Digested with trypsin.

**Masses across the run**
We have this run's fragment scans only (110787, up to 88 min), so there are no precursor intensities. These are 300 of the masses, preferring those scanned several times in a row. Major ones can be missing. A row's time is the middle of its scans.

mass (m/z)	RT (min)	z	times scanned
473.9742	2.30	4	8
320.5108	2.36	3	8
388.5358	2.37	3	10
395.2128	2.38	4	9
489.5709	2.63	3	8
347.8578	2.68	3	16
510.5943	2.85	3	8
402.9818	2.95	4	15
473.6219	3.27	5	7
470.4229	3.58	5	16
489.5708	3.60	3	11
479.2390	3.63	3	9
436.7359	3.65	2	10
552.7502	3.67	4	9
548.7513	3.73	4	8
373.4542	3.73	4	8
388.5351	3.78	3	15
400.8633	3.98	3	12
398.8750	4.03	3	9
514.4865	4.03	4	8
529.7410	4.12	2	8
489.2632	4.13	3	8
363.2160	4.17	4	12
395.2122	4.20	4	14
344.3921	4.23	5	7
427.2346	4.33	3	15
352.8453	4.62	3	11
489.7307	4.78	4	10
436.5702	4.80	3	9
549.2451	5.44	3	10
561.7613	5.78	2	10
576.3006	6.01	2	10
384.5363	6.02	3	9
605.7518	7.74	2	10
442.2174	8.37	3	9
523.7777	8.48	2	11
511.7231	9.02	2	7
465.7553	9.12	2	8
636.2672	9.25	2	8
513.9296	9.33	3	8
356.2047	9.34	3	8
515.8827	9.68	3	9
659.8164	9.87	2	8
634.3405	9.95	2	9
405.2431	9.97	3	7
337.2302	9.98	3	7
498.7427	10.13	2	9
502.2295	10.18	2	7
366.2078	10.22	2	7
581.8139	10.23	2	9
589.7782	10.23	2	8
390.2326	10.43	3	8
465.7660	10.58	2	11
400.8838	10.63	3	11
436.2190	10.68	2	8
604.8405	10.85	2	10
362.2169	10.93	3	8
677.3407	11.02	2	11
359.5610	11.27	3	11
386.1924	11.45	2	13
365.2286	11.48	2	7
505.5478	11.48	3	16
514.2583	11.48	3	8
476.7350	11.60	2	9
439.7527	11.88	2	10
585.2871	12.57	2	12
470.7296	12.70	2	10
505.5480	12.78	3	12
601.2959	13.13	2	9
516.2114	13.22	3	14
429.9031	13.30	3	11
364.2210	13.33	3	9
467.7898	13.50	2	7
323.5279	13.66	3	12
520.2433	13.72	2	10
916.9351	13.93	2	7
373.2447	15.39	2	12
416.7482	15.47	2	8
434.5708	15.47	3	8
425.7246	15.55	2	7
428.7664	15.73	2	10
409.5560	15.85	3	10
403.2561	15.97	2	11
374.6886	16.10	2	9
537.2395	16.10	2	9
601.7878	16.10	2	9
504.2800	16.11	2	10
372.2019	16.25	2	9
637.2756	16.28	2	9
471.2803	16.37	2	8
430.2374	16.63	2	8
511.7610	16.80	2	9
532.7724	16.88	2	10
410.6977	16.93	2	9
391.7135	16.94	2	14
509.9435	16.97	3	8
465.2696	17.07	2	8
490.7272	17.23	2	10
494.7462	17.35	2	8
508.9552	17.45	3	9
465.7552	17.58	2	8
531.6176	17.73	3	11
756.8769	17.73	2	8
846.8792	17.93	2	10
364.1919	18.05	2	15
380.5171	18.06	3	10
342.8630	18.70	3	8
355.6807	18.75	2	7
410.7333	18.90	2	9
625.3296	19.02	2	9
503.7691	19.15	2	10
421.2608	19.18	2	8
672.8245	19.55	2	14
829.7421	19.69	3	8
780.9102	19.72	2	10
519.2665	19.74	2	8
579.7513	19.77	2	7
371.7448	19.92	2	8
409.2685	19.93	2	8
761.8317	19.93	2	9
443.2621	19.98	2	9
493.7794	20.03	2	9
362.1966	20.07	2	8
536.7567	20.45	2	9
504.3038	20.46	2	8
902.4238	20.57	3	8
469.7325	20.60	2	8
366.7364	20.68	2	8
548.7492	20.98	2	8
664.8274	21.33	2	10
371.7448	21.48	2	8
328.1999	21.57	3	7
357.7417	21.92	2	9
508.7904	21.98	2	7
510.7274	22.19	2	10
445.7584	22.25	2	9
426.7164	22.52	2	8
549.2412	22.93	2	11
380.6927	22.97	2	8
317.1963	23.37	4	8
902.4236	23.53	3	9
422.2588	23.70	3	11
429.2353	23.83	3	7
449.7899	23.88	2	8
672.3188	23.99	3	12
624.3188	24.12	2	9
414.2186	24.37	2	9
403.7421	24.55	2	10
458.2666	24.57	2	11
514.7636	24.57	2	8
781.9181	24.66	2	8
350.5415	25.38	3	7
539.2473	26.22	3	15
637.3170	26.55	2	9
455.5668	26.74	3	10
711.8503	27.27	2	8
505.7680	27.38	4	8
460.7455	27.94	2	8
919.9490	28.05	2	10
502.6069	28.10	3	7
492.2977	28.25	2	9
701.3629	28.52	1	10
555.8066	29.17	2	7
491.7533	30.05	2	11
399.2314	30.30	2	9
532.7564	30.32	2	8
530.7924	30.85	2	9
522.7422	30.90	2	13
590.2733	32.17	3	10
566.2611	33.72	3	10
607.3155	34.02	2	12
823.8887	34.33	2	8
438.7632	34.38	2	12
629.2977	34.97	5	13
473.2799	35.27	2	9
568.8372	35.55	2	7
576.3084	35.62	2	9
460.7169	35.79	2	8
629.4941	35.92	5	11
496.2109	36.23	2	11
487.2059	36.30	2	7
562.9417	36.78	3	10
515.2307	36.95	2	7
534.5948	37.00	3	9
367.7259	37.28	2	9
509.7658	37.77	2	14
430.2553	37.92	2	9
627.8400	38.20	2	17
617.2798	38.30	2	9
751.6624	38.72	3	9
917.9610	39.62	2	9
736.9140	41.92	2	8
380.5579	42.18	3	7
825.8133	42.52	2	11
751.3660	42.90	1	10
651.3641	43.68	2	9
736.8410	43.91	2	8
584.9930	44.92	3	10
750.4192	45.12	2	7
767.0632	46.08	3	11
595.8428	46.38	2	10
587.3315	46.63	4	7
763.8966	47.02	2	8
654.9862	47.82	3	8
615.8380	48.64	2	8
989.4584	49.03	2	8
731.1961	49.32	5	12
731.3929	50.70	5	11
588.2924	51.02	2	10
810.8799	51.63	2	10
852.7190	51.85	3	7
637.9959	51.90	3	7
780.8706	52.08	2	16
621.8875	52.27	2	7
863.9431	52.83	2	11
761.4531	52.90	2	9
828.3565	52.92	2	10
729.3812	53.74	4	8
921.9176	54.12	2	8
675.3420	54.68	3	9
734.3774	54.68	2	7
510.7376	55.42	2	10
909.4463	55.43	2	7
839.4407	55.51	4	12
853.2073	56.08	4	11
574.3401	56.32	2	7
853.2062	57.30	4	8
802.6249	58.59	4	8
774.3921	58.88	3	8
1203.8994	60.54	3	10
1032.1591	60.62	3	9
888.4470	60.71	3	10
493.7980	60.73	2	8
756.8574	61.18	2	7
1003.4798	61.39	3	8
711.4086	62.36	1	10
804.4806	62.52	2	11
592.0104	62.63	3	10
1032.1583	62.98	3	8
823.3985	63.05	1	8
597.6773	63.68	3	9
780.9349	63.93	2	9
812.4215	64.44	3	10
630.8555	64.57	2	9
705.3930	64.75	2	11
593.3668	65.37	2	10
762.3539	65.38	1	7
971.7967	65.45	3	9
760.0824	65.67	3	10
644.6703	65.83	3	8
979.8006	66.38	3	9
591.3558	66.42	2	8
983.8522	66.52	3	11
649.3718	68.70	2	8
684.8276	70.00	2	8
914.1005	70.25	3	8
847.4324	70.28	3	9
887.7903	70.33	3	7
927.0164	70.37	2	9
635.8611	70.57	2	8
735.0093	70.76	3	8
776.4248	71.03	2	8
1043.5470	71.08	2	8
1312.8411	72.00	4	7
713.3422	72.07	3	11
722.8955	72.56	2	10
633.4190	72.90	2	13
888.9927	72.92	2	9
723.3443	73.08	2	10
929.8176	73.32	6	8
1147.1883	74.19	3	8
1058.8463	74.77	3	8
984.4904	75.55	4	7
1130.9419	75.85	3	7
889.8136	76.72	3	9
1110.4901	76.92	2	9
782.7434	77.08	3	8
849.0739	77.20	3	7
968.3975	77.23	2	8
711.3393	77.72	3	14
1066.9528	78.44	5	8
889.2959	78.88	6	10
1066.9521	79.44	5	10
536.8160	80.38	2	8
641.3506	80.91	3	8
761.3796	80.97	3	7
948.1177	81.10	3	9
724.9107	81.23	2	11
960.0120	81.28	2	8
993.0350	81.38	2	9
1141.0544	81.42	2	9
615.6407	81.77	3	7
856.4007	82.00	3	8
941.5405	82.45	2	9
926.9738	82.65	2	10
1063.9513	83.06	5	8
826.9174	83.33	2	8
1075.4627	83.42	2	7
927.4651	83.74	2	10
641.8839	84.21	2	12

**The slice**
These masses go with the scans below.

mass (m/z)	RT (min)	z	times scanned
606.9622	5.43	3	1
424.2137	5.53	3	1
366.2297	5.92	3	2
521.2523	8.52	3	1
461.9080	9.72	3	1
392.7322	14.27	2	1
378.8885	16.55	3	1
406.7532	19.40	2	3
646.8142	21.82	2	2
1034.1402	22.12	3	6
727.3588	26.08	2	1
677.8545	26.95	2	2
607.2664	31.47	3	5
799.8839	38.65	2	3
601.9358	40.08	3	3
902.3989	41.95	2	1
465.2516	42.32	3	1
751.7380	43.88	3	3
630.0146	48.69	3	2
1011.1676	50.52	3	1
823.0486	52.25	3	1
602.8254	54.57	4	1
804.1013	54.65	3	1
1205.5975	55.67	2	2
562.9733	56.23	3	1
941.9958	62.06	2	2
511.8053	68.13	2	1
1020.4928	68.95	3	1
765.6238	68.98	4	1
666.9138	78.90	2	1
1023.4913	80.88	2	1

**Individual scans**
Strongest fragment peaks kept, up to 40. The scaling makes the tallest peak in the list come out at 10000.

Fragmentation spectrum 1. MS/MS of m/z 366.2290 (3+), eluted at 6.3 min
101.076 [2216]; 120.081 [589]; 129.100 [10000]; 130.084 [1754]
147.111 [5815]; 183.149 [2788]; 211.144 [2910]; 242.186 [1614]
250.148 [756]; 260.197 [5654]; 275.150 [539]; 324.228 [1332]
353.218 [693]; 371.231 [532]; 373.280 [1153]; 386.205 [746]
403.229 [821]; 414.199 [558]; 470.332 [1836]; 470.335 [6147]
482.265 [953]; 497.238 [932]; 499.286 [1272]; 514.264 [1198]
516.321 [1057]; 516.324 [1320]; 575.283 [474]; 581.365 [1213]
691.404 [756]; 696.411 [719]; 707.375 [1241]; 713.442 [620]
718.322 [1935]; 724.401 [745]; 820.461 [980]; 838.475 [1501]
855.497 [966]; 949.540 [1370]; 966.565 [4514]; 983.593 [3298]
Peptide: IKEQQPILK
Estimated probability: 99%
Peak annotations: {"130.084": "y1-NH3", "147.111": "y1", "183.149": "PI-CO internal", "211.144": "PI internal", "242.186": "b2", "250.148": "b4^2", "260.197": "y2", "324.228": "PIL internal", "353.218": "b3-H2O", "371.231": "b3", "373.280": "y3", "386.205": "KEQ internal", "470.335": "y4", "482.265": "b4-NH3", "499.286": "b4", "514.264": "KEQQ internal", "581.365": "y5-NH3", "707.375": "b6-NH3", "724.401": "b6", "820.461": "b7-NH3", "838.475": "y7-NH3", "855.497": "y7", "966.565": "y8-NH3", "983.593": "y8"}

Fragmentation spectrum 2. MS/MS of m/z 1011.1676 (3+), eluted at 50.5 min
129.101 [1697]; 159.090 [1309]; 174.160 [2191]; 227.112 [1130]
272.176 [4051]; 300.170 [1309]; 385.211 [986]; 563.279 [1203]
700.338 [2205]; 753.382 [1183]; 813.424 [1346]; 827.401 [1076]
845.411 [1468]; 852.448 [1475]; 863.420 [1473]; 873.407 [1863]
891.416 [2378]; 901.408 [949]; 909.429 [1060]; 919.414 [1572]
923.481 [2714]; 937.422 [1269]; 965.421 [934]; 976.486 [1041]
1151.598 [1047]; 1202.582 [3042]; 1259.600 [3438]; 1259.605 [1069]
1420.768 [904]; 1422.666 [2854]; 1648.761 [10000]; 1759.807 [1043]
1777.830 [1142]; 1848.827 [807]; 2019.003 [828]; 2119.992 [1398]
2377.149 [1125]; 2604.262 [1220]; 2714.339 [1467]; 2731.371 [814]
Peptide: WIQGGISAVTGIAEPEYGPEYIHTSAER
Estimated probability: 99%
Peak annotations: {"159.090": "imm(W)", "272.176": "a2", "300.170": "b2", "563.279": "y5", "700.338": "y6", "813.424": "b8", "976.486": "y8", "1202.582": "y10", "1259.600": "y11", "1422.666": "y12", "1648.761": "y14", "1759.807": "y15-H2O", "1848.827": "y16", "2119.992": "y19", "2377.149": "y22", "2604.262": "y25"}

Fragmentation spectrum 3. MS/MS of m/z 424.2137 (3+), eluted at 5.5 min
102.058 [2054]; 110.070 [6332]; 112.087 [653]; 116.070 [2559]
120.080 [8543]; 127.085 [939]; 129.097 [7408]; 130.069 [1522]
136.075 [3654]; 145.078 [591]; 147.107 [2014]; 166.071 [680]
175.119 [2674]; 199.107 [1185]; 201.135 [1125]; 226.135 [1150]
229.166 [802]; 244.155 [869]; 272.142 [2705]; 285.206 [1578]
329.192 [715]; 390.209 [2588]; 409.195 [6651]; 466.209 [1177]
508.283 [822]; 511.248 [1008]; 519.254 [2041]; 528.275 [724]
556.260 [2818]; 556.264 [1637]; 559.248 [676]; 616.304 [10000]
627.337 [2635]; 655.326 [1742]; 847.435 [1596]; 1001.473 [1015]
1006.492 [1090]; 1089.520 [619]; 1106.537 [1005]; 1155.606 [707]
Peptide: RN[+0.9840]HFVPEAGSR
Estimated probability: 98%
Peak annotations: {"110.070": "imm(H)", "112.087": "imm(R-NH3)", "120.080": "imm(F)", "175.119": "y1", "390.209": "y4", "409.195": "b3", "519.254": "y5", "556.264": "b4", "616.304": "y6", "627.337": "a5", "655.326": "b5"}

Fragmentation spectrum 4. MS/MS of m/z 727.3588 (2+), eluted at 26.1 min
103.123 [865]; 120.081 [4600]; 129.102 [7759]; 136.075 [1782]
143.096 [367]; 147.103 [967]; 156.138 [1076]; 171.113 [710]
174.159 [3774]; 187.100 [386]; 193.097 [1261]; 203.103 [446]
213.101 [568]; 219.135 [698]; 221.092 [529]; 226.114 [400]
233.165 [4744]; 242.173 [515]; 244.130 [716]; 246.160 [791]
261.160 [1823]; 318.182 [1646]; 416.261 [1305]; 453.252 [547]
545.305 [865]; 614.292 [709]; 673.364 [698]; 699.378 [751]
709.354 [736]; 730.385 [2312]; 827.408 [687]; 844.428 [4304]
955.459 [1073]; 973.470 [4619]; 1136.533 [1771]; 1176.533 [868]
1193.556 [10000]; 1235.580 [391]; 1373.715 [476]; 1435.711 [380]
Peptide: FLGYENGQEGIAR
Estimated probability: 99%
Peak annotations: {"120.081": "imm(F)", "136.075": "imm(Y)", "171.113": "LG internal", "193.097": "GY-CO internal", "221.092": "GY internal", "233.165": "a2", "246.160": "y2", "261.160": "b2", "318.182": "b3", "416.261": "y4", "545.305": "y5", "673.364": "y6", "730.385": "y7", "827.408": "y8-NH3", "844.428": "y8", "955.459": "y9-H2O", "973.470": "y9", "1136.533": "y10", "1176.533": "y11-NH3", "1193.556": "y11"}

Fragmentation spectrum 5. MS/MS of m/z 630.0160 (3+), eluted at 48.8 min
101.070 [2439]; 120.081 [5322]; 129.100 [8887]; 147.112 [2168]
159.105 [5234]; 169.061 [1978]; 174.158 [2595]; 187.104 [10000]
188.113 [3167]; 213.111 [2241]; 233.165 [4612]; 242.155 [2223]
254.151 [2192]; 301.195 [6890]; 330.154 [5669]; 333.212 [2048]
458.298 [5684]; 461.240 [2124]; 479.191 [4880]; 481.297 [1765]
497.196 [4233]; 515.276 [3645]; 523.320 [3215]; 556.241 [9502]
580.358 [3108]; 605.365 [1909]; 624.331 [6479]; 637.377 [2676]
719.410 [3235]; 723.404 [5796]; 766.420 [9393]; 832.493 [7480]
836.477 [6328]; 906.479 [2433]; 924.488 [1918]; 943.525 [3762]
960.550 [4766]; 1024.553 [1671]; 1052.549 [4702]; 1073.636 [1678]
Peptide: RPNLVGEASQLVYQSVK
Estimated probability: 99%
Peak annotations: {"101.070": "imm(Q)", "129.100": "y1-H2O", "147.112": "y1", "333.212": "y3", "580.358": "b5", "624.331": "y5", "637.377": "b6", "723.404": "y6", "766.420": "b7", "836.477": "y7", "906.479": "b9-H2O", "924.488": "b9", "1024.553": "a10", "1052.549": "b10"}

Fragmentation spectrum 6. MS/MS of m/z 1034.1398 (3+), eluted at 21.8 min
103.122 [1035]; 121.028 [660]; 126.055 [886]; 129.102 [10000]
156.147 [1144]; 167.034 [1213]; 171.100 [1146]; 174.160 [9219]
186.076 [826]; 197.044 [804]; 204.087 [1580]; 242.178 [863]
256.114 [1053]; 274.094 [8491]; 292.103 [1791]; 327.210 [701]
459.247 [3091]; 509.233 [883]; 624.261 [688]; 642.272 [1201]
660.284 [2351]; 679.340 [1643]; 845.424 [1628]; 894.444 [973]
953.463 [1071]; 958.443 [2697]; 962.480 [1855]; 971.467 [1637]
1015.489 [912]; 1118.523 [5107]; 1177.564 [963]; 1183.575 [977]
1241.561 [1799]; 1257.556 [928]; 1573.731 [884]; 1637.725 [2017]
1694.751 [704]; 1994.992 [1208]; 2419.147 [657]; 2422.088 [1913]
Peptide: GLP[+15.9949]GPP[+15.9949]GAP[+15.9949]GPQGFQGPP[+15.9949]GEPGEP[+15.9949]GASGP[+15.9949]MGPR
Estimated probability: 25%
Alternatives: GLP[+15.9949]GP[+15.9949]PGAP[+15.9949]GPQGFQGPP[+15.9949]GEPGEP[+15.9949]GASGPM[+15.9949]GPR [5%]
Peak annotations (best match): {"679.340": "b8", "958.443": "y10", "1241.561": "y13", "1637.725": "y17", "1694.751": "y18", "2422.088": "y25"}

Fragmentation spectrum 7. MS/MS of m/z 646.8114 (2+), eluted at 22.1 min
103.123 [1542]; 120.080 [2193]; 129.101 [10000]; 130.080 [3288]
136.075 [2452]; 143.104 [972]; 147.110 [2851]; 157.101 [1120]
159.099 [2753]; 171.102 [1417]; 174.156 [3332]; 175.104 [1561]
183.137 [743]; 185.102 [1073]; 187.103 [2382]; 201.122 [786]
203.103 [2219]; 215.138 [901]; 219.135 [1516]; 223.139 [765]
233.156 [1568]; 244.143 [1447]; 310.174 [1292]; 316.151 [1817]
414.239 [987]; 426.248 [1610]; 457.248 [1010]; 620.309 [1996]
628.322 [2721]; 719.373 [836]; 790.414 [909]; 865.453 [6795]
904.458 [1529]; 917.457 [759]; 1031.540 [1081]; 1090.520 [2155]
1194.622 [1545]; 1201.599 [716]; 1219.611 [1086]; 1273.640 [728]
Peptide: TTGENAVYFYK
Estimated probability: 99%
Peak annotations: {"120.080": "imm(F)", "129.101": "y1-H2O", "136.075": "imm(Y)", "203.103": "b2", "310.174": "y2", "457.248": "y3", "620.309": "y4", "719.373": "y5", "790.414": "y6", "904.458": "y7", "1090.520": "y9"}

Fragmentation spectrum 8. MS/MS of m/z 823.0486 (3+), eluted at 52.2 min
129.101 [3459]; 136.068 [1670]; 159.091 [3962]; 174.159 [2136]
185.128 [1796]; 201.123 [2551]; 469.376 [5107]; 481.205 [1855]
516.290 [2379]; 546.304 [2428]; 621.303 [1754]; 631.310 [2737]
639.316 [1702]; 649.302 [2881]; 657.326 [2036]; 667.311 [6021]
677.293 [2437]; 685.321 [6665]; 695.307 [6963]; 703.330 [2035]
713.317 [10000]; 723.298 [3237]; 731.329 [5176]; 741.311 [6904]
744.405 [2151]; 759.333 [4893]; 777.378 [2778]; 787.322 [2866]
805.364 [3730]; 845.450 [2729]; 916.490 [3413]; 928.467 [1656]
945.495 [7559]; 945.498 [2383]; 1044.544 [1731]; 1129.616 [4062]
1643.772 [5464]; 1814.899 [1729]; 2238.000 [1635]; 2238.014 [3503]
Peptide: DLPFEM[+15.9949]DDEKWQATLDAGVNR via the M+1 peak
Estimated probability: 75%
Alternatives: DLP[+15.9949]FEMDDEKWQATLDAGVNR via the M+1 peak [10%]
Peak annotations (best match): {"159.091": "imm(W)", "201.123": "a2", "516.290": "y5", "631.310": "y6", "685.321": "b6-CH4SO", "744.405": "y7", "845.450": "y8", "916.490": "y9", "1044.544": "y10", "2238.014": "y19"}

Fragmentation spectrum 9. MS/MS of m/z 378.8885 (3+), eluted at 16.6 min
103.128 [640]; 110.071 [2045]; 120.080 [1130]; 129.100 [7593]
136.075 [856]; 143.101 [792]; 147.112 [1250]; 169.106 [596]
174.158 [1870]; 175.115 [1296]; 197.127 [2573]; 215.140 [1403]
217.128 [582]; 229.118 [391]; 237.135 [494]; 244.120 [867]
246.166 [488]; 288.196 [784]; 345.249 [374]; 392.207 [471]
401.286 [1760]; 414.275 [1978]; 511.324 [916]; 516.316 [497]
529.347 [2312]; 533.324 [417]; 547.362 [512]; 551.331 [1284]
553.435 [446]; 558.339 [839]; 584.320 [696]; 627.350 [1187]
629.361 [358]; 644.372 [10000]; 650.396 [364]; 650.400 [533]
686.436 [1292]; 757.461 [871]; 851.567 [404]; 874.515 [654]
Peptide: ELEIVHPAVK
Estimated probability: 90%
Peak annotations: {"110.071": "imm(H)", "147.112": "y1", "215.140": "a2", "414.275": "y4", "551.331": "y5", "584.320": "b5", "650.400": "y6", "874.515": "y8-H2O"}

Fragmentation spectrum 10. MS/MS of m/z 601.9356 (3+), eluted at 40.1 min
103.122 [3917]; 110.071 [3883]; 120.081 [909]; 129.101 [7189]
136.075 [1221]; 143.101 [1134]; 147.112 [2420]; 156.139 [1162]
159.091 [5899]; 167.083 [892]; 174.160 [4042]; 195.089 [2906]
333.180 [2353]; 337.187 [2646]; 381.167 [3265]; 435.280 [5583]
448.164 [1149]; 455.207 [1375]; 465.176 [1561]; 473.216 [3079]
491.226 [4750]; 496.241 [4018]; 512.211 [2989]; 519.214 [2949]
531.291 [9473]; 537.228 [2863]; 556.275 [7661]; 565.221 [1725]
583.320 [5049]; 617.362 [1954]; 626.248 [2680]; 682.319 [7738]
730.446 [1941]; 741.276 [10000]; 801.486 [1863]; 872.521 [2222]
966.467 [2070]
Peptide: HGWMNDPNGLWYDAK
Estimated probability: 99%
Peak annotations: {"110.071": "imm(H)", "129.101": "y1-H2O", "136.075": "imm(Y)", "147.112": "y1", "159.091": "imm(W)", "195.089": "b2", "333.180": "y3", "381.167": "b3", "465.176": "WYD internal", "496.241": "y4", "512.211": "b4", "626.248": "b5", "682.319": "y5", "741.276": "b6", "966.467": "y8"}

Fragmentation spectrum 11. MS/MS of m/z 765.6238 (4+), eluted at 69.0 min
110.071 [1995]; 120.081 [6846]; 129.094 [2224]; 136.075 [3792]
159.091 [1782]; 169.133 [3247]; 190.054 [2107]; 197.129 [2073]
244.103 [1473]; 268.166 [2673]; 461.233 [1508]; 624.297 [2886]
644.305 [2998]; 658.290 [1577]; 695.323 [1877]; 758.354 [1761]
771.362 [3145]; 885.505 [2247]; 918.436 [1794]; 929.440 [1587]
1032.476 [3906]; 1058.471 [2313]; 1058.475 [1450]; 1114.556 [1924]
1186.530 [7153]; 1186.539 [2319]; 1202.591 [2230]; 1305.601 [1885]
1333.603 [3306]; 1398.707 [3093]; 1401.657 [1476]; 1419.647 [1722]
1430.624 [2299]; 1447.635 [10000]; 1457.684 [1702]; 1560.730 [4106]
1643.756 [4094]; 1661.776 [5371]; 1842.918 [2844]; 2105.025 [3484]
Peptide: PGAGFQHYAEQFNLTPVAVNFFYAENK
Estimated probability: 99%
Peak annotations: {"110.071": "imm(H)", "120.081": "imm(F)", "136.075": "imm(Y)", "169.133": "PV-CO internal", "197.129": "PV internal", "268.166": "PVA internal", "461.233": "y4", "624.297": "y5", "658.290": "b12-H2O^2", "695.323": "b7", "771.362": "y6", "918.436": "y7", "929.440": "b9", "1032.476": "y8", "1058.471": "b10", "1186.530": "b11", "1202.591": "y10", "1305.601": "a12", "1333.603": "b12", "1398.707": "y12", "1419.647": "a13", "1430.624": "b13-NH3", "1447.635": "b13", "1560.730": "b14", "1643.756": "b15-H2O", "1661.776": "b15"}

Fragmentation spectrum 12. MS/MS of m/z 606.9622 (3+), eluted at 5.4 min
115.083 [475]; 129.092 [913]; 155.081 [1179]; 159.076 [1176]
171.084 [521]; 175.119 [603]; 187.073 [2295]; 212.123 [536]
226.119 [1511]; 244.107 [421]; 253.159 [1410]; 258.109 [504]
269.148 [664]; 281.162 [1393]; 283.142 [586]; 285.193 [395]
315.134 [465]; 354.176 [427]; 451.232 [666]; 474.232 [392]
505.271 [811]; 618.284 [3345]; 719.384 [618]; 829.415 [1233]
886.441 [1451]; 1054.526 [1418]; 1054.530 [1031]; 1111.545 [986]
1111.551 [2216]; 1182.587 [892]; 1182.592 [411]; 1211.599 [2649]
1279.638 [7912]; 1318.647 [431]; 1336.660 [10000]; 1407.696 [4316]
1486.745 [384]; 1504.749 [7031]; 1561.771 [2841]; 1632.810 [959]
Peptide: unidentified

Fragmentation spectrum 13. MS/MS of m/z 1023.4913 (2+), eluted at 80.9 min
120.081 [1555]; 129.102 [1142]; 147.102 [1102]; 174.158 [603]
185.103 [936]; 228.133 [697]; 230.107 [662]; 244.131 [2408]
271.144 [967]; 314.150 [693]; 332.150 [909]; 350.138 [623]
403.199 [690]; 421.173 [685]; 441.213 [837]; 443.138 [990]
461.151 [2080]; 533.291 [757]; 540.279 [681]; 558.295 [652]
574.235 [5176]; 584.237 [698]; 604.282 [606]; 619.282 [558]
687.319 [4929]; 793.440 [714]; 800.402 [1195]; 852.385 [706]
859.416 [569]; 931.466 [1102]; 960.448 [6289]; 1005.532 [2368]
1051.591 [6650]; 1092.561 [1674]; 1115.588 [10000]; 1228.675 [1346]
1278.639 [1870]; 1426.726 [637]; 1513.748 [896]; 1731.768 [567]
Peptide: PSFAESFWSPDFLTGIDK via the M+2 peak
Estimated probability: 90%
Peak annotations: {"120.081": "imm(F)", "129.102": "y1-H2O", "244.131": "y2-H2O", "314.150": "b3-H2O", "403.199": "b4", "533.291": "y5", "619.282": "b6", "793.440": "y7", "1005.532": "y9", "1092.561": "y10", "1278.639": "y11"}

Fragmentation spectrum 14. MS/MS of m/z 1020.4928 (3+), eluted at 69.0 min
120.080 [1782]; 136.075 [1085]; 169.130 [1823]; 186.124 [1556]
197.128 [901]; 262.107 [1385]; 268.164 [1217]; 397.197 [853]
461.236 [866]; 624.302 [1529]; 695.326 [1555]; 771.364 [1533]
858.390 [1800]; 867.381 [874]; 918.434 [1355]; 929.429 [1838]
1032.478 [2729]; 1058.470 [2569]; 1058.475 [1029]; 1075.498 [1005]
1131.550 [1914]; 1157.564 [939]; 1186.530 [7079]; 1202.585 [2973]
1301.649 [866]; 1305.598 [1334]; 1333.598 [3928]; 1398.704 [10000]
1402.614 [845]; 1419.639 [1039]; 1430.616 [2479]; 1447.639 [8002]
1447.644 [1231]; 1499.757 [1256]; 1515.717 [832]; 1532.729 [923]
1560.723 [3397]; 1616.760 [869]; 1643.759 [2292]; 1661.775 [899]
Same neutral mass as scan 11, at another charge and at about the same time. Recurring here: that scan's b15, y4, y5, y6, y7, y8, y10 and y12.
Peptide: PGAGFQHYAEQFNLTPVAVNFFYAENK
Estimated probability: 99%
Peak annotations: {"120.080": "imm(F)", "136.075": "imm(Y)", "197.128": "PV internal", "268.164": "PVA internal", "461.236": "y4", "624.302": "y5", "695.326": "b7", "771.364": "y6", "858.390": "b8", "918.434": "y7", "929.429": "b9", "1032.478": "y8", "1058.470": "b10", "1131.550": "y9", "1186.530": "b11", "1202.585": "y10", "1301.649": "y11", "1305.598": "a12", "1333.598": "b12", "1398.704": "y12", "1419.639": "a13", "1430.616": "b13-NH3", "1447.639": "b13", "1499.757": "y13", "1532.729": "a14", "1560.723": "b14", "1643.759": "b15-H2O", "1661.775": "b15"}

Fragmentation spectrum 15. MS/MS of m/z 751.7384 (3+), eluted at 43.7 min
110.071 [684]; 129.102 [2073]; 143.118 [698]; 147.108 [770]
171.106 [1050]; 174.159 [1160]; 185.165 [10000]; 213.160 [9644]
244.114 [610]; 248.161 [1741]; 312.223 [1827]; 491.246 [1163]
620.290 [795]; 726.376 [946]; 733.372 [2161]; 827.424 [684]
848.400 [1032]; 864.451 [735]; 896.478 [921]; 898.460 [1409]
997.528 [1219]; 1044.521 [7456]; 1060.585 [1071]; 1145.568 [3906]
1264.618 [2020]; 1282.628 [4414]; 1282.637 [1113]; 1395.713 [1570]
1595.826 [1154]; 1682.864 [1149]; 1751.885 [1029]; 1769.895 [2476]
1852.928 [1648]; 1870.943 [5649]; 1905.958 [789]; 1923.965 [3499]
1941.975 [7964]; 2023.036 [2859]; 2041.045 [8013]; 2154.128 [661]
Peptide: VLVATSSSLLHTPVDLENETK
Estimated probability: 99%
Peak annotations: {"110.071": "imm(H)", "129.102": "y1-H2O", "185.165": "a2", "213.160": "b2", "248.161": "y2", "491.246": "y4", "620.290": "y5", "733.372": "y6", "848.400": "y7", "1044.521": "y9", "1145.568": "y10", "1264.618": "y11-H2O", "1282.628": "y11", "1395.713": "y12", "1595.826": "y14", "1682.864": "y15", "1751.885": "y16-H2O", "1769.895": "y16", "1852.928": "y17-H2O", "1870.943": "y17", "1923.965": "y18-H2O", "1941.975": "y18", "2023.036": "y19-H2O", "2041.045": "y19", "2154.128": "y20"}

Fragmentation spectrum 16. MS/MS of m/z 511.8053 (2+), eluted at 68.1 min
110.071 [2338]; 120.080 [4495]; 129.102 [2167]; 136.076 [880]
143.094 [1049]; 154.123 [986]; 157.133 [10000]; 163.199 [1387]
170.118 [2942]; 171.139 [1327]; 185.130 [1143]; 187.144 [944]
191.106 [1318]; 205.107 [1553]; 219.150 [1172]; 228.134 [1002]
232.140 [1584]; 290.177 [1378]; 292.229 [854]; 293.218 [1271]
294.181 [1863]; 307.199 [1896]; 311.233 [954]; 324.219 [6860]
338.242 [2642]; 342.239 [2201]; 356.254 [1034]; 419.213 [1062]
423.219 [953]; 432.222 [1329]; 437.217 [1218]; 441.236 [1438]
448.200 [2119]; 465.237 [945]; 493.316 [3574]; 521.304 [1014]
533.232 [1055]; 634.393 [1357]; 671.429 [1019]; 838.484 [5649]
Peptide: ALGFLNIFK
Estimated probability: 95%
Peak annotations: {"120.080": "imm(F)", "129.102": "y1-H2O", "157.133": "a2", "185.130": "b2", "294.181": "y2", "432.222": "GFLN internal", "521.304": "y4", "634.393": "y5", "838.484": "y7"}

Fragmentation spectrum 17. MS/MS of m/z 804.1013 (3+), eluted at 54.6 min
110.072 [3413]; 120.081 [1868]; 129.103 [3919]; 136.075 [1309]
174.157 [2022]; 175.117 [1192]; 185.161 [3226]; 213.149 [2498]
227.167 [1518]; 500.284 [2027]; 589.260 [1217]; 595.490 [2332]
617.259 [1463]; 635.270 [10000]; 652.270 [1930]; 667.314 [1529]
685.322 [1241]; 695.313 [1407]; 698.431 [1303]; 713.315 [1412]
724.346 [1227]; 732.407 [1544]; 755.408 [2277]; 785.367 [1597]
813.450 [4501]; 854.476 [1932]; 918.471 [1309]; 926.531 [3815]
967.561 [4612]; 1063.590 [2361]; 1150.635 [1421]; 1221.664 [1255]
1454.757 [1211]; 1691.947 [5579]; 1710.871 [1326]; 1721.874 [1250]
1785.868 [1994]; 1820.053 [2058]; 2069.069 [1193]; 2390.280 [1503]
Peptide: GSDESLKPLLFASHLDVVPVER via the M+2 peak
Estimated probability: 90%
Peak annotations: {"110.072": "imm(H)", "120.081": "imm(F)", "175.117": "y1", "500.284": "y4", "698.431": "y6", "732.407": "y13-H2O^2", "813.450": "y7", "926.531": "y8", "1063.590": "y9", "1150.635": "y10", "1221.664": "y11", "1691.947": "y15", "1710.871": "b16", "1820.053": "y16"}

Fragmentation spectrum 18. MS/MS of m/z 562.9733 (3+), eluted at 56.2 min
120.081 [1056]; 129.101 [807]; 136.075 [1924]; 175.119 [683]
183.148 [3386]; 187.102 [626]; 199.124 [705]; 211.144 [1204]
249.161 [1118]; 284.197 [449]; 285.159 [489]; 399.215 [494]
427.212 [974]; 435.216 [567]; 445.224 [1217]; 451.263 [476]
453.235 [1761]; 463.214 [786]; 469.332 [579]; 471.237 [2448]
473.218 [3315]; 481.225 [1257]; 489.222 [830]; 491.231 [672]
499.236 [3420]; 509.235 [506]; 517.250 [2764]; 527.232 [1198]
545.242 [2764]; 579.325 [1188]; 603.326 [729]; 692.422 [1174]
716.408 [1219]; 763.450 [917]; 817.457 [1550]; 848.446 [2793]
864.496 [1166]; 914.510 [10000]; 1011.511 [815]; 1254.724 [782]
Peptide: VGEEPPTLTALQYLR
Estimated probability: 90%
Peak annotations: {"129.101": "a2", "136.075": "imm(Y)", "175.119": "y1", "451.263": "y3", "579.325": "y4", "692.422": "y5", "763.450": "y6", "864.496": "y7", "1254.724": "y11-H2O"}

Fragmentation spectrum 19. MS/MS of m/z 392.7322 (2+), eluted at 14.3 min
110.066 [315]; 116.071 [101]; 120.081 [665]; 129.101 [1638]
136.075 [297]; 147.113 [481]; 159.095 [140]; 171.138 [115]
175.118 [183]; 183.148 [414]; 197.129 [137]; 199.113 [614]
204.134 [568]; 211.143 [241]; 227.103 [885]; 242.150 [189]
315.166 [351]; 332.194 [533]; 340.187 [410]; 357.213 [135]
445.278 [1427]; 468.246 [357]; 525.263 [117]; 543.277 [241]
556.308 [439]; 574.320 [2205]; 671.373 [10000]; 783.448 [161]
Peptide: LPELQGK
Estimated probability: 99%
Peak annotations: {"129.101": "y1-H2O", "147.113": "y1", "183.148": "a2", "204.134": "y2", "211.143": "b2", "227.103": "PE internal", "242.150": "LQ internal", "315.166": "y3-NH3", "332.194": "y3", "340.187": "b3", "445.278": "y4", "468.246": "PELQ internal", "525.263": "PELQG internal", "556.308": "y5-H2O", "574.320": "y5", "671.373": "y6"}

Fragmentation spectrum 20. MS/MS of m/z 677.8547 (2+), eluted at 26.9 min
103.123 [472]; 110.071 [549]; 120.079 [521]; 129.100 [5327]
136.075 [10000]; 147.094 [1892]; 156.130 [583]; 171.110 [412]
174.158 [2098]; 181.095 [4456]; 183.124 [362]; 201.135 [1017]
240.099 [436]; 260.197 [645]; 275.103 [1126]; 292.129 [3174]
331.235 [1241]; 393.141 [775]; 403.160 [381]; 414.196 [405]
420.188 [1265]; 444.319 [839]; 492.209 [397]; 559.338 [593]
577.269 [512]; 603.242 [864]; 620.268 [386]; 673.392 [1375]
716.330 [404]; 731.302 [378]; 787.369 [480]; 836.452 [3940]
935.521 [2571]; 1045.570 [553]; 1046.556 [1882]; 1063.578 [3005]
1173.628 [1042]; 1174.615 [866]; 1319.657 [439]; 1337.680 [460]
Peptide: YQQVYNDIALK
Estimated probability: 99%
Peak annotations: {"136.075": "imm(Y)", "260.197": "y2", "275.103": "b2-NH3", "292.129": "b2", "331.235": "y3", "393.141": "YND internal", "403.160": "b3-NH3", "414.196": "NDIA internal", "420.188": "b3", "444.319": "y4", "492.209": "VYND internal", "673.392": "y6", "836.452": "y7", "935.521": "y8", "1045.570": "y9-H2O", "1046.556": "y9-NH3", "1063.578": "y9", "1173.628": "y10-H2O", "1174.615": "y10-NH3"}

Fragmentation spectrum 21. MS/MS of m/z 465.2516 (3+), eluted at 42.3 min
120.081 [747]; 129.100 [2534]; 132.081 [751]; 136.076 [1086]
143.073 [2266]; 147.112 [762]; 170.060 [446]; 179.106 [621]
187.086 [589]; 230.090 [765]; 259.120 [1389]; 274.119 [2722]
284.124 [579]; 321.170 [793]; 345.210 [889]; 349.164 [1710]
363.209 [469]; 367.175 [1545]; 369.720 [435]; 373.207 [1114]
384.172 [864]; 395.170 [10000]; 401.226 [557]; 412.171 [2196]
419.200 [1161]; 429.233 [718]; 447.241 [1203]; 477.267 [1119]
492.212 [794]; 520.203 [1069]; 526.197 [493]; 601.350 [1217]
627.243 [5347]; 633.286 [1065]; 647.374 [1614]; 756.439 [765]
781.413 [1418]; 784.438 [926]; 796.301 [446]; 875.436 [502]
Peptide: DPSGYIIGITQTK via the M+1 peak
Estimated probability: 90%
Peak annotations: {"129.100": "y1-H2O", "136.076": "imm(Y)", "147.112": "y1", "477.267": "y4", "520.203": "b5", "633.286": "b6", "647.374": "y6"}

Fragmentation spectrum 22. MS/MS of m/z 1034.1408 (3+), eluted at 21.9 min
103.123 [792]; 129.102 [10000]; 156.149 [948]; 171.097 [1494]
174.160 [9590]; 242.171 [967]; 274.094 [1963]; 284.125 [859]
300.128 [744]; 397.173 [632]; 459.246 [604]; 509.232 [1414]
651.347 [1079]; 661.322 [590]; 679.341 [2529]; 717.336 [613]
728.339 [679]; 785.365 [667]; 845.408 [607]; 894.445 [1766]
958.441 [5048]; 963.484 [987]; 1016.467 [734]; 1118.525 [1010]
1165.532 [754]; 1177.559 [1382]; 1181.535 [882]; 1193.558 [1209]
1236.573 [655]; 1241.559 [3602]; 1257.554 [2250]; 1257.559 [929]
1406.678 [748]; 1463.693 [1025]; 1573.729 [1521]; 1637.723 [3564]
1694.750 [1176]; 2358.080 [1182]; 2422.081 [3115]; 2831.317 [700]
Peptide: GLP[+15.9949]GP[+15.9949]PGAP[+15.9949]GPQGFQGPP[+15.9949]GEPGEP[+15.9949]GASGPM[+15.9949]GPR
Estimated probability: 15%
Alternatives: GLP[+15.9949]GPP[+15.9949]GAP[+15.9949]GPQGFQGP[+15.9949]PGEPGEP[+15.9949]GASGPM[+15.9949]GPR [15%]
Peak annotations (best match): {"284.125": "P[+15.9949]GP[+15.9949] internal", "397.173": "PP[+15.9949]GE internal", "509.232": "P[+15.9949]GP[+15.9949]PGA internal", "651.347": "a8", "679.341": "b8", "717.336": "y7", "894.445": "y10-CH4SO", "958.441": "y10", "1177.559": "y13-CH4SO", "1241.559": "y13", "1406.678": "b15", "1463.693": "b16", "1573.729": "y17-CH4SO", "1637.723": "y17", "1694.750": "y18", "2358.080": "y25-CH4SO", "2422.081": "y25"}

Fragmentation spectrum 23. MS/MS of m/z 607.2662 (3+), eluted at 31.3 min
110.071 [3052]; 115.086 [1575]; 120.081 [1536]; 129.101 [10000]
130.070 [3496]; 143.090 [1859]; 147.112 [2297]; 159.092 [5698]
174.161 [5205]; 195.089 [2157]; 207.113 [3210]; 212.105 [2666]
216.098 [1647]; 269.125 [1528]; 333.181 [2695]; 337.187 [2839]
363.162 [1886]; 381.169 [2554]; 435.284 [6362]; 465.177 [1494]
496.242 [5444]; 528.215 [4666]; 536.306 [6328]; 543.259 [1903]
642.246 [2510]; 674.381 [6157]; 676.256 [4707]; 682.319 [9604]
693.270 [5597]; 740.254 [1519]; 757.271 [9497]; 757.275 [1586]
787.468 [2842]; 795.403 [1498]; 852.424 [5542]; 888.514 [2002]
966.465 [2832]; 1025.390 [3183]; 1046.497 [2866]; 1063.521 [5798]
Against scan 10, this peptide measures about 15.99 Da heavier. Recurring here: that scan's b2, b3, y1, y3, y4, y5 and y8. Moved by the same mass: scan 10's b5 to 642.246, b6 to 757.271.
Peptide: HGWM[+15.9949]NDPNGLWYDAK
Estimated probability: 98%
Peak annotations: {"110.071": "imm(H)", "129.101": "y1-H2O", "147.112": "y1", "159.092": "imm(W)", "195.089": "b2", "212.105": "PN internal", "269.125": "PNG internal", "333.181": "y3", "363.162": "b3-H2O", "381.169": "b3", "465.177": "WYD internal", "496.242": "y4", "642.246": "b5", "682.319": "y5", "693.270": "b6-CH4SO", "740.254": "b6-NH3", "757.271": "b6", "795.403": "y6", "852.424": "y7", "966.465": "y8", "1025.390": "b9", "1046.497": "y9-NH3", "1063.521": "y9"}

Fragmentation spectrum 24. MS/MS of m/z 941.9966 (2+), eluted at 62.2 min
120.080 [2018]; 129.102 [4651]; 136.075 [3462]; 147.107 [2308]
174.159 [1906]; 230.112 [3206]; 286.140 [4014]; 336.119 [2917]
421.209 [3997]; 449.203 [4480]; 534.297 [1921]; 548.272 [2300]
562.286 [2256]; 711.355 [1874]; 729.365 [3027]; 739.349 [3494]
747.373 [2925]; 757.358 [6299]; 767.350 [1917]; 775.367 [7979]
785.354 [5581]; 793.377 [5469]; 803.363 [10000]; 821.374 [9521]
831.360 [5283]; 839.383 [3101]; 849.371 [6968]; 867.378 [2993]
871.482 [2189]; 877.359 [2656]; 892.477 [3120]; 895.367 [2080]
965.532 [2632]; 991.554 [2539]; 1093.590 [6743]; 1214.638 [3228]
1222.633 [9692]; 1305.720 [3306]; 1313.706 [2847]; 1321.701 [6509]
Peptide: TESFISNLVNQGVIYAK
Estimated probability: 60%
Peak annotations: {"120.080": "imm(F)", "129.102": "y1-H2O", "136.075": "imm(Y)", "892.477": "y8", "991.554": "y9", "1305.720": "y12"}

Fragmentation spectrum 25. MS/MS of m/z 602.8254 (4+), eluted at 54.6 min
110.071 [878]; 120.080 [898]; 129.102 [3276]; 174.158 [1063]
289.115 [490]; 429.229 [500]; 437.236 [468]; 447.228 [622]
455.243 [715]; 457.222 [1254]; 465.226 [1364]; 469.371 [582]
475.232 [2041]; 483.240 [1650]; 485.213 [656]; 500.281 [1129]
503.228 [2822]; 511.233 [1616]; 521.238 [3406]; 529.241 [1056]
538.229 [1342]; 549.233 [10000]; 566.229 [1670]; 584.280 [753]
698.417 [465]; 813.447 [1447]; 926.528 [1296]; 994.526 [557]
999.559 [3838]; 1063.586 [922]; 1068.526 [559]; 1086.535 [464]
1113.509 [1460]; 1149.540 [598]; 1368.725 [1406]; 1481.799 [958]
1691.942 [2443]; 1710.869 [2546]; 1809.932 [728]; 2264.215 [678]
Peptide: GSDESLKPLLFASHLDVVPVER
Estimated probability: 90%
Peak annotations: {"110.071": "imm(H)", "120.080": "imm(F)", "500.281": "y4", "698.417": "y6", "813.447": "y7", "926.528": "y8", "994.526": "b19-H2O^2", "1063.586": "y9", "1368.725": "y12", "1481.799": "y13", "1691.942": "y15", "1710.869": "b16", "1809.932": "b17", "2264.215": "y20"}

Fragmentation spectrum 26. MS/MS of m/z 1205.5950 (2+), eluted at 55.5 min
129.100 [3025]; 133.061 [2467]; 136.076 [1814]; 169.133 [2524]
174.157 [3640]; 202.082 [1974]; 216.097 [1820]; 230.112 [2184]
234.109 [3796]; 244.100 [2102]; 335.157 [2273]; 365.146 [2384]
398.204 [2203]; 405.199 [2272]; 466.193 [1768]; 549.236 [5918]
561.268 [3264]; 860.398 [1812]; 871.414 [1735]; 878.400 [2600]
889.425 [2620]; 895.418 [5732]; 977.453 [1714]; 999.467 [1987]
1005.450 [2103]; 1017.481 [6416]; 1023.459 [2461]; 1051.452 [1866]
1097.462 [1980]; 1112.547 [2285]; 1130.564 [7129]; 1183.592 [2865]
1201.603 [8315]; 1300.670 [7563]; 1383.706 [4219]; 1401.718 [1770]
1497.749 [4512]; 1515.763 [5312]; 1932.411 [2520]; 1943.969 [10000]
Peptide: ENLFFTHQLAVTNPVSNYTTN
Estimated probability: 90%
Peak annotations: {"133.061": "y1", "136.076": "imm(Y)", "202.082": "SN internal", "216.097": "a2", "234.109": "y2", "335.157": "y3", "365.146": "SNY internal", "398.204": "NPVS internal", "466.193": "SNYT internal", "561.268": "PVSNY internal", "871.414": "b7-H2O", "889.425": "b7", "895.418": "y8", "999.467": "b8-H2O", "1017.481": "b8", "1112.547": "b9-H2O", "1130.564": "b9", "1183.592": "b10-H2O", "1201.603": "b10", "1300.670": "b11", "1383.706": "b12-H2O", "1401.718": "b12", "1497.749": "b13-H2O", "1515.763": "b13"}

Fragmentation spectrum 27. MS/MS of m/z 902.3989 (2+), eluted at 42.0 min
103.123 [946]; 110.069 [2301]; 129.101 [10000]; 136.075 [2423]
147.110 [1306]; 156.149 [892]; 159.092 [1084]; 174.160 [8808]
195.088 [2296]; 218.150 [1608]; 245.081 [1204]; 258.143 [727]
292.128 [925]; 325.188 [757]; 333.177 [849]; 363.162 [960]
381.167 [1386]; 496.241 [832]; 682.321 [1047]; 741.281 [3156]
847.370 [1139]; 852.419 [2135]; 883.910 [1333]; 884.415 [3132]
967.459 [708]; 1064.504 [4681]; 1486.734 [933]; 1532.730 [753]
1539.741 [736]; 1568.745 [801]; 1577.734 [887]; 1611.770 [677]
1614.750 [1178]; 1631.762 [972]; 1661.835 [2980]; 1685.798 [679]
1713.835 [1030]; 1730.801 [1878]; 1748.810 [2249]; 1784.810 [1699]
Same neutral mass as scan 10, in a different charge state, but 2 min later. Shared peaks include that scan's b2, b3, b6, y1, y3, y4 and y5.
Peptide: HGWMNDPNGLWYDAK
Estimated probability: 99%
Peak annotations: {"129.101": "y1-H2O", "136.075": "imm(Y)", "147.110": "y1", "159.092": "imm(W)", "195.088": "b2", "218.150": "y2", "333.177": "y3", "363.162": "b3-H2O", "381.167": "b3", "496.241": "y4", "682.321": "y5", "741.281": "b6", "852.419": "y7"}

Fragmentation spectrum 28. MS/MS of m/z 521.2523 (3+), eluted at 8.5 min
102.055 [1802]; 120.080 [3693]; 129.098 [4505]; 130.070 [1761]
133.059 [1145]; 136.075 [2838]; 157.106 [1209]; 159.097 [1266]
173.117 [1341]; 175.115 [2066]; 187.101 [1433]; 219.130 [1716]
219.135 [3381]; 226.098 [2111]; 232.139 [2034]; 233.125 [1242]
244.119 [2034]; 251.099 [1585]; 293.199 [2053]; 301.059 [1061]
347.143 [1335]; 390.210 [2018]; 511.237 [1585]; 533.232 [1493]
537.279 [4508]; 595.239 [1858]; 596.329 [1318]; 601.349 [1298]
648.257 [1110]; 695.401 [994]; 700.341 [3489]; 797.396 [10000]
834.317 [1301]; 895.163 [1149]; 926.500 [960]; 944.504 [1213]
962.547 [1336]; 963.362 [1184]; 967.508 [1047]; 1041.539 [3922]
Peptide: VSDYENSAVNGLHR via the M+1 peak
Estimated probability: 60%
Peak annotations: {"102.055": "imm(E)", "136.075": "imm(Y)", "596.329": "y5", "695.401": "y6", "967.508": "y9"}

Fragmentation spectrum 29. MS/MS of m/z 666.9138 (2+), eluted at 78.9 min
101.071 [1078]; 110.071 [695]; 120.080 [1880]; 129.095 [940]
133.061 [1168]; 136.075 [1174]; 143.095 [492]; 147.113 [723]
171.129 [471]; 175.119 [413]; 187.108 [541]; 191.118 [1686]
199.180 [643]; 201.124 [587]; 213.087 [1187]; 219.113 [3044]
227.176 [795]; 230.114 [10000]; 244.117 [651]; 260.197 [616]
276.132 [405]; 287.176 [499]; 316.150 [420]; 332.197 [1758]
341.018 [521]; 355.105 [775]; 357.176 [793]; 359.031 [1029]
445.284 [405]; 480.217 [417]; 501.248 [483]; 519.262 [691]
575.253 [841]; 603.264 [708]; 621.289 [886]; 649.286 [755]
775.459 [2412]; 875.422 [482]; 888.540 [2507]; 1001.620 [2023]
Peptide: AFILLTVSDIIK
Estimated probability: 99%
Peak annotations: {"120.080": "imm(F)", "147.113": "y1", "191.118": "a2", "219.113": "b2", "260.197": "y2", "316.150": "SDI internal", "332.197": "b3", "445.284": "b4", "775.459": "y7", "888.540": "y8", "1001.620": "y9"}

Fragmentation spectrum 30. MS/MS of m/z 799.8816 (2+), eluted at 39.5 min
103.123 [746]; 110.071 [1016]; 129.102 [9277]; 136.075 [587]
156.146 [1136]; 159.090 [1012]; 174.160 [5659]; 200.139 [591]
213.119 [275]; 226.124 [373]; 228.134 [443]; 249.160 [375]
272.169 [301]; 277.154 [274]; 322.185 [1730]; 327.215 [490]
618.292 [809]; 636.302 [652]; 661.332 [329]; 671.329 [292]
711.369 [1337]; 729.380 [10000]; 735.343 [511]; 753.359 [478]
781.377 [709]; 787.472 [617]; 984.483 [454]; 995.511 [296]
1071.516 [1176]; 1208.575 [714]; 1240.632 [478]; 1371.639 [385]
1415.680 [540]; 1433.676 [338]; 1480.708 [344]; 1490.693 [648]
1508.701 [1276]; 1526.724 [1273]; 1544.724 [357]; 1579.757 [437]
Peptide: NLYHSEAFSIN[+0.9840]FR
Estimated probability: 65%
Peak annotations: {"110.071": "imm(H)", "136.075": "imm(Y)", "200.139": "a2", "228.134": "b2", "322.185": "y2", "984.483": "y8", "1071.516": "y9", "1208.575": "y10", "1371.639": "y11"}

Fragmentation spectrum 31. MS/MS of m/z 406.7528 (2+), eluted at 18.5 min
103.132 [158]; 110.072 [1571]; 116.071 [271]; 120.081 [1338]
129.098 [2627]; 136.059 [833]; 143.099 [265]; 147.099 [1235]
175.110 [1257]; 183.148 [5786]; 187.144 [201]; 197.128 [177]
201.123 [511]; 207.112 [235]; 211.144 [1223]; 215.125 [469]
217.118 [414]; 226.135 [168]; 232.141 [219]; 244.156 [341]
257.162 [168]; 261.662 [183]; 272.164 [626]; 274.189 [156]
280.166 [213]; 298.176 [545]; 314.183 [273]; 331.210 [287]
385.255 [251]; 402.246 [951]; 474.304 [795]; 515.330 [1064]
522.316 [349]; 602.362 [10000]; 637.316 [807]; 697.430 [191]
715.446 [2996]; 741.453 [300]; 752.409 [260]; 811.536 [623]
Peptide: PISLAVGR
Estimated probability: 99%
Peak annotations: {"183.148": "a2", "201.123": "IS internal", "211.144": "b2", "232.141": "y2", "280.166": "b3-H2O", "298.176": "b3", "314.183": "y3-NH3", "331.210": "y3", "402.246": "y4", "515.330": "y5", "602.362": "y6", "697.430": "y7-H2O", "715.446": "y7"}

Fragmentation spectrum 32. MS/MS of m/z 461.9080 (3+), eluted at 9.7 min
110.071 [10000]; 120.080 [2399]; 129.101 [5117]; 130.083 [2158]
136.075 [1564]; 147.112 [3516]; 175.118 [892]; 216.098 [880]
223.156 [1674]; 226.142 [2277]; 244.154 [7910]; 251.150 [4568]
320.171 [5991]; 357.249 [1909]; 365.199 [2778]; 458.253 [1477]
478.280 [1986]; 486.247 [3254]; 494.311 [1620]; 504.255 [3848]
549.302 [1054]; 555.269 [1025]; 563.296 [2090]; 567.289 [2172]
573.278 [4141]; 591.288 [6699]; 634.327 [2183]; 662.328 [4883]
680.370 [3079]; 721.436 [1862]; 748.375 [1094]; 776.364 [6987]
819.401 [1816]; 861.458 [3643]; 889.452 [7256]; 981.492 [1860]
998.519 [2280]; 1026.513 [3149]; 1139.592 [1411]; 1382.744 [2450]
Peptide: DQLFDFQQLTK via the M+1 peak
Estimated probability: 70%
Peak annotations: {"120.080": "imm(F)", "129.101": "y1-H2O", "130.083": "y1-NH3", "147.112": "y1", "216.098": "a2", "504.255": "b4", "634.327": "y10^2", "861.458": "y7-H2O", "1026.513": "y8", "1139.592": "y9"}

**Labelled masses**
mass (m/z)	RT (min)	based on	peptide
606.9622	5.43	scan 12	unlabelled
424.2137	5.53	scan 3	RN[+0.9840]HFVPEAGSR
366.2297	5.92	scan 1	IKEQQPILK
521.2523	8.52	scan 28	VSDYENSAVNGLHR via the M+1 peak (uncertain)
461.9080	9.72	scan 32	DQLFDFQQLTK via the M+1 peak (uncertain)
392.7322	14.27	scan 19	LPELQGK
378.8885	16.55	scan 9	ELEIVHPAVK
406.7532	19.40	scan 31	PISLAVGR
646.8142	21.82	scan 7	TTGENAVYFYK
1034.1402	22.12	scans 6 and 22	GLP[+15.9949]GPP[+15.9949]GAP[+15.9949]GPQGFQGPP[+15.9949]GEPGEP[+15.9949]GASGP[+15.9949]MGPR (only a guess)
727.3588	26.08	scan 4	FLGYENGQEGIAR
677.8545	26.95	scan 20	YQQVYNDIALK
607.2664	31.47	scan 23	HGWM[+15.9949]NDPNGLWYDAK
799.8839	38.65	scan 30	NLYHSEAFSIN[+0.9840]FR (uncertain)
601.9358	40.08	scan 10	HGWMNDPNGLWYDAK
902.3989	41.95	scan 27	HGWMNDPNGLWYDAK
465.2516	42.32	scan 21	DPSGYIIGITQTK via the M+1 peak
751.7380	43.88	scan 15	VLVATSSSLLHTPVDLENETK
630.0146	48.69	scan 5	RPNLVGEASQLVYQSVK
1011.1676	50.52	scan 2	WIQGGISAVTGIAEPEYGPEYIHTSAER
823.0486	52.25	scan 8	DLPFEM[+15.9949]DDEKWQATLDAGVNR via the M+1 peak (site uncertain)
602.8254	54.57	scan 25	GSDESLKPLLFASHLDVVPVER
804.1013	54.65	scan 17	GSDESLKPLLFASHLDVVPVER via the M+2 peak
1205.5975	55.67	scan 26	ENLFFTHQLAVTNPVSNYTTN
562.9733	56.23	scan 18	VGEEPPTLTALQYLR
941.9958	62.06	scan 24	TESFISNLVNQGVIYAK (uncertain)
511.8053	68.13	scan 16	ALGFLNIFK
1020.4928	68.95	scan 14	PGAGFQHYAEQFNLTPVAVNFFYAENK
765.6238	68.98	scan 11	PGAGFQHYAEQFNLTPVAVNFFYAENK
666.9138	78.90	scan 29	AFILLTVSDIIK
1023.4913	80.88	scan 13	PSFAESFWSPDFLTGIDK via the M+2 peak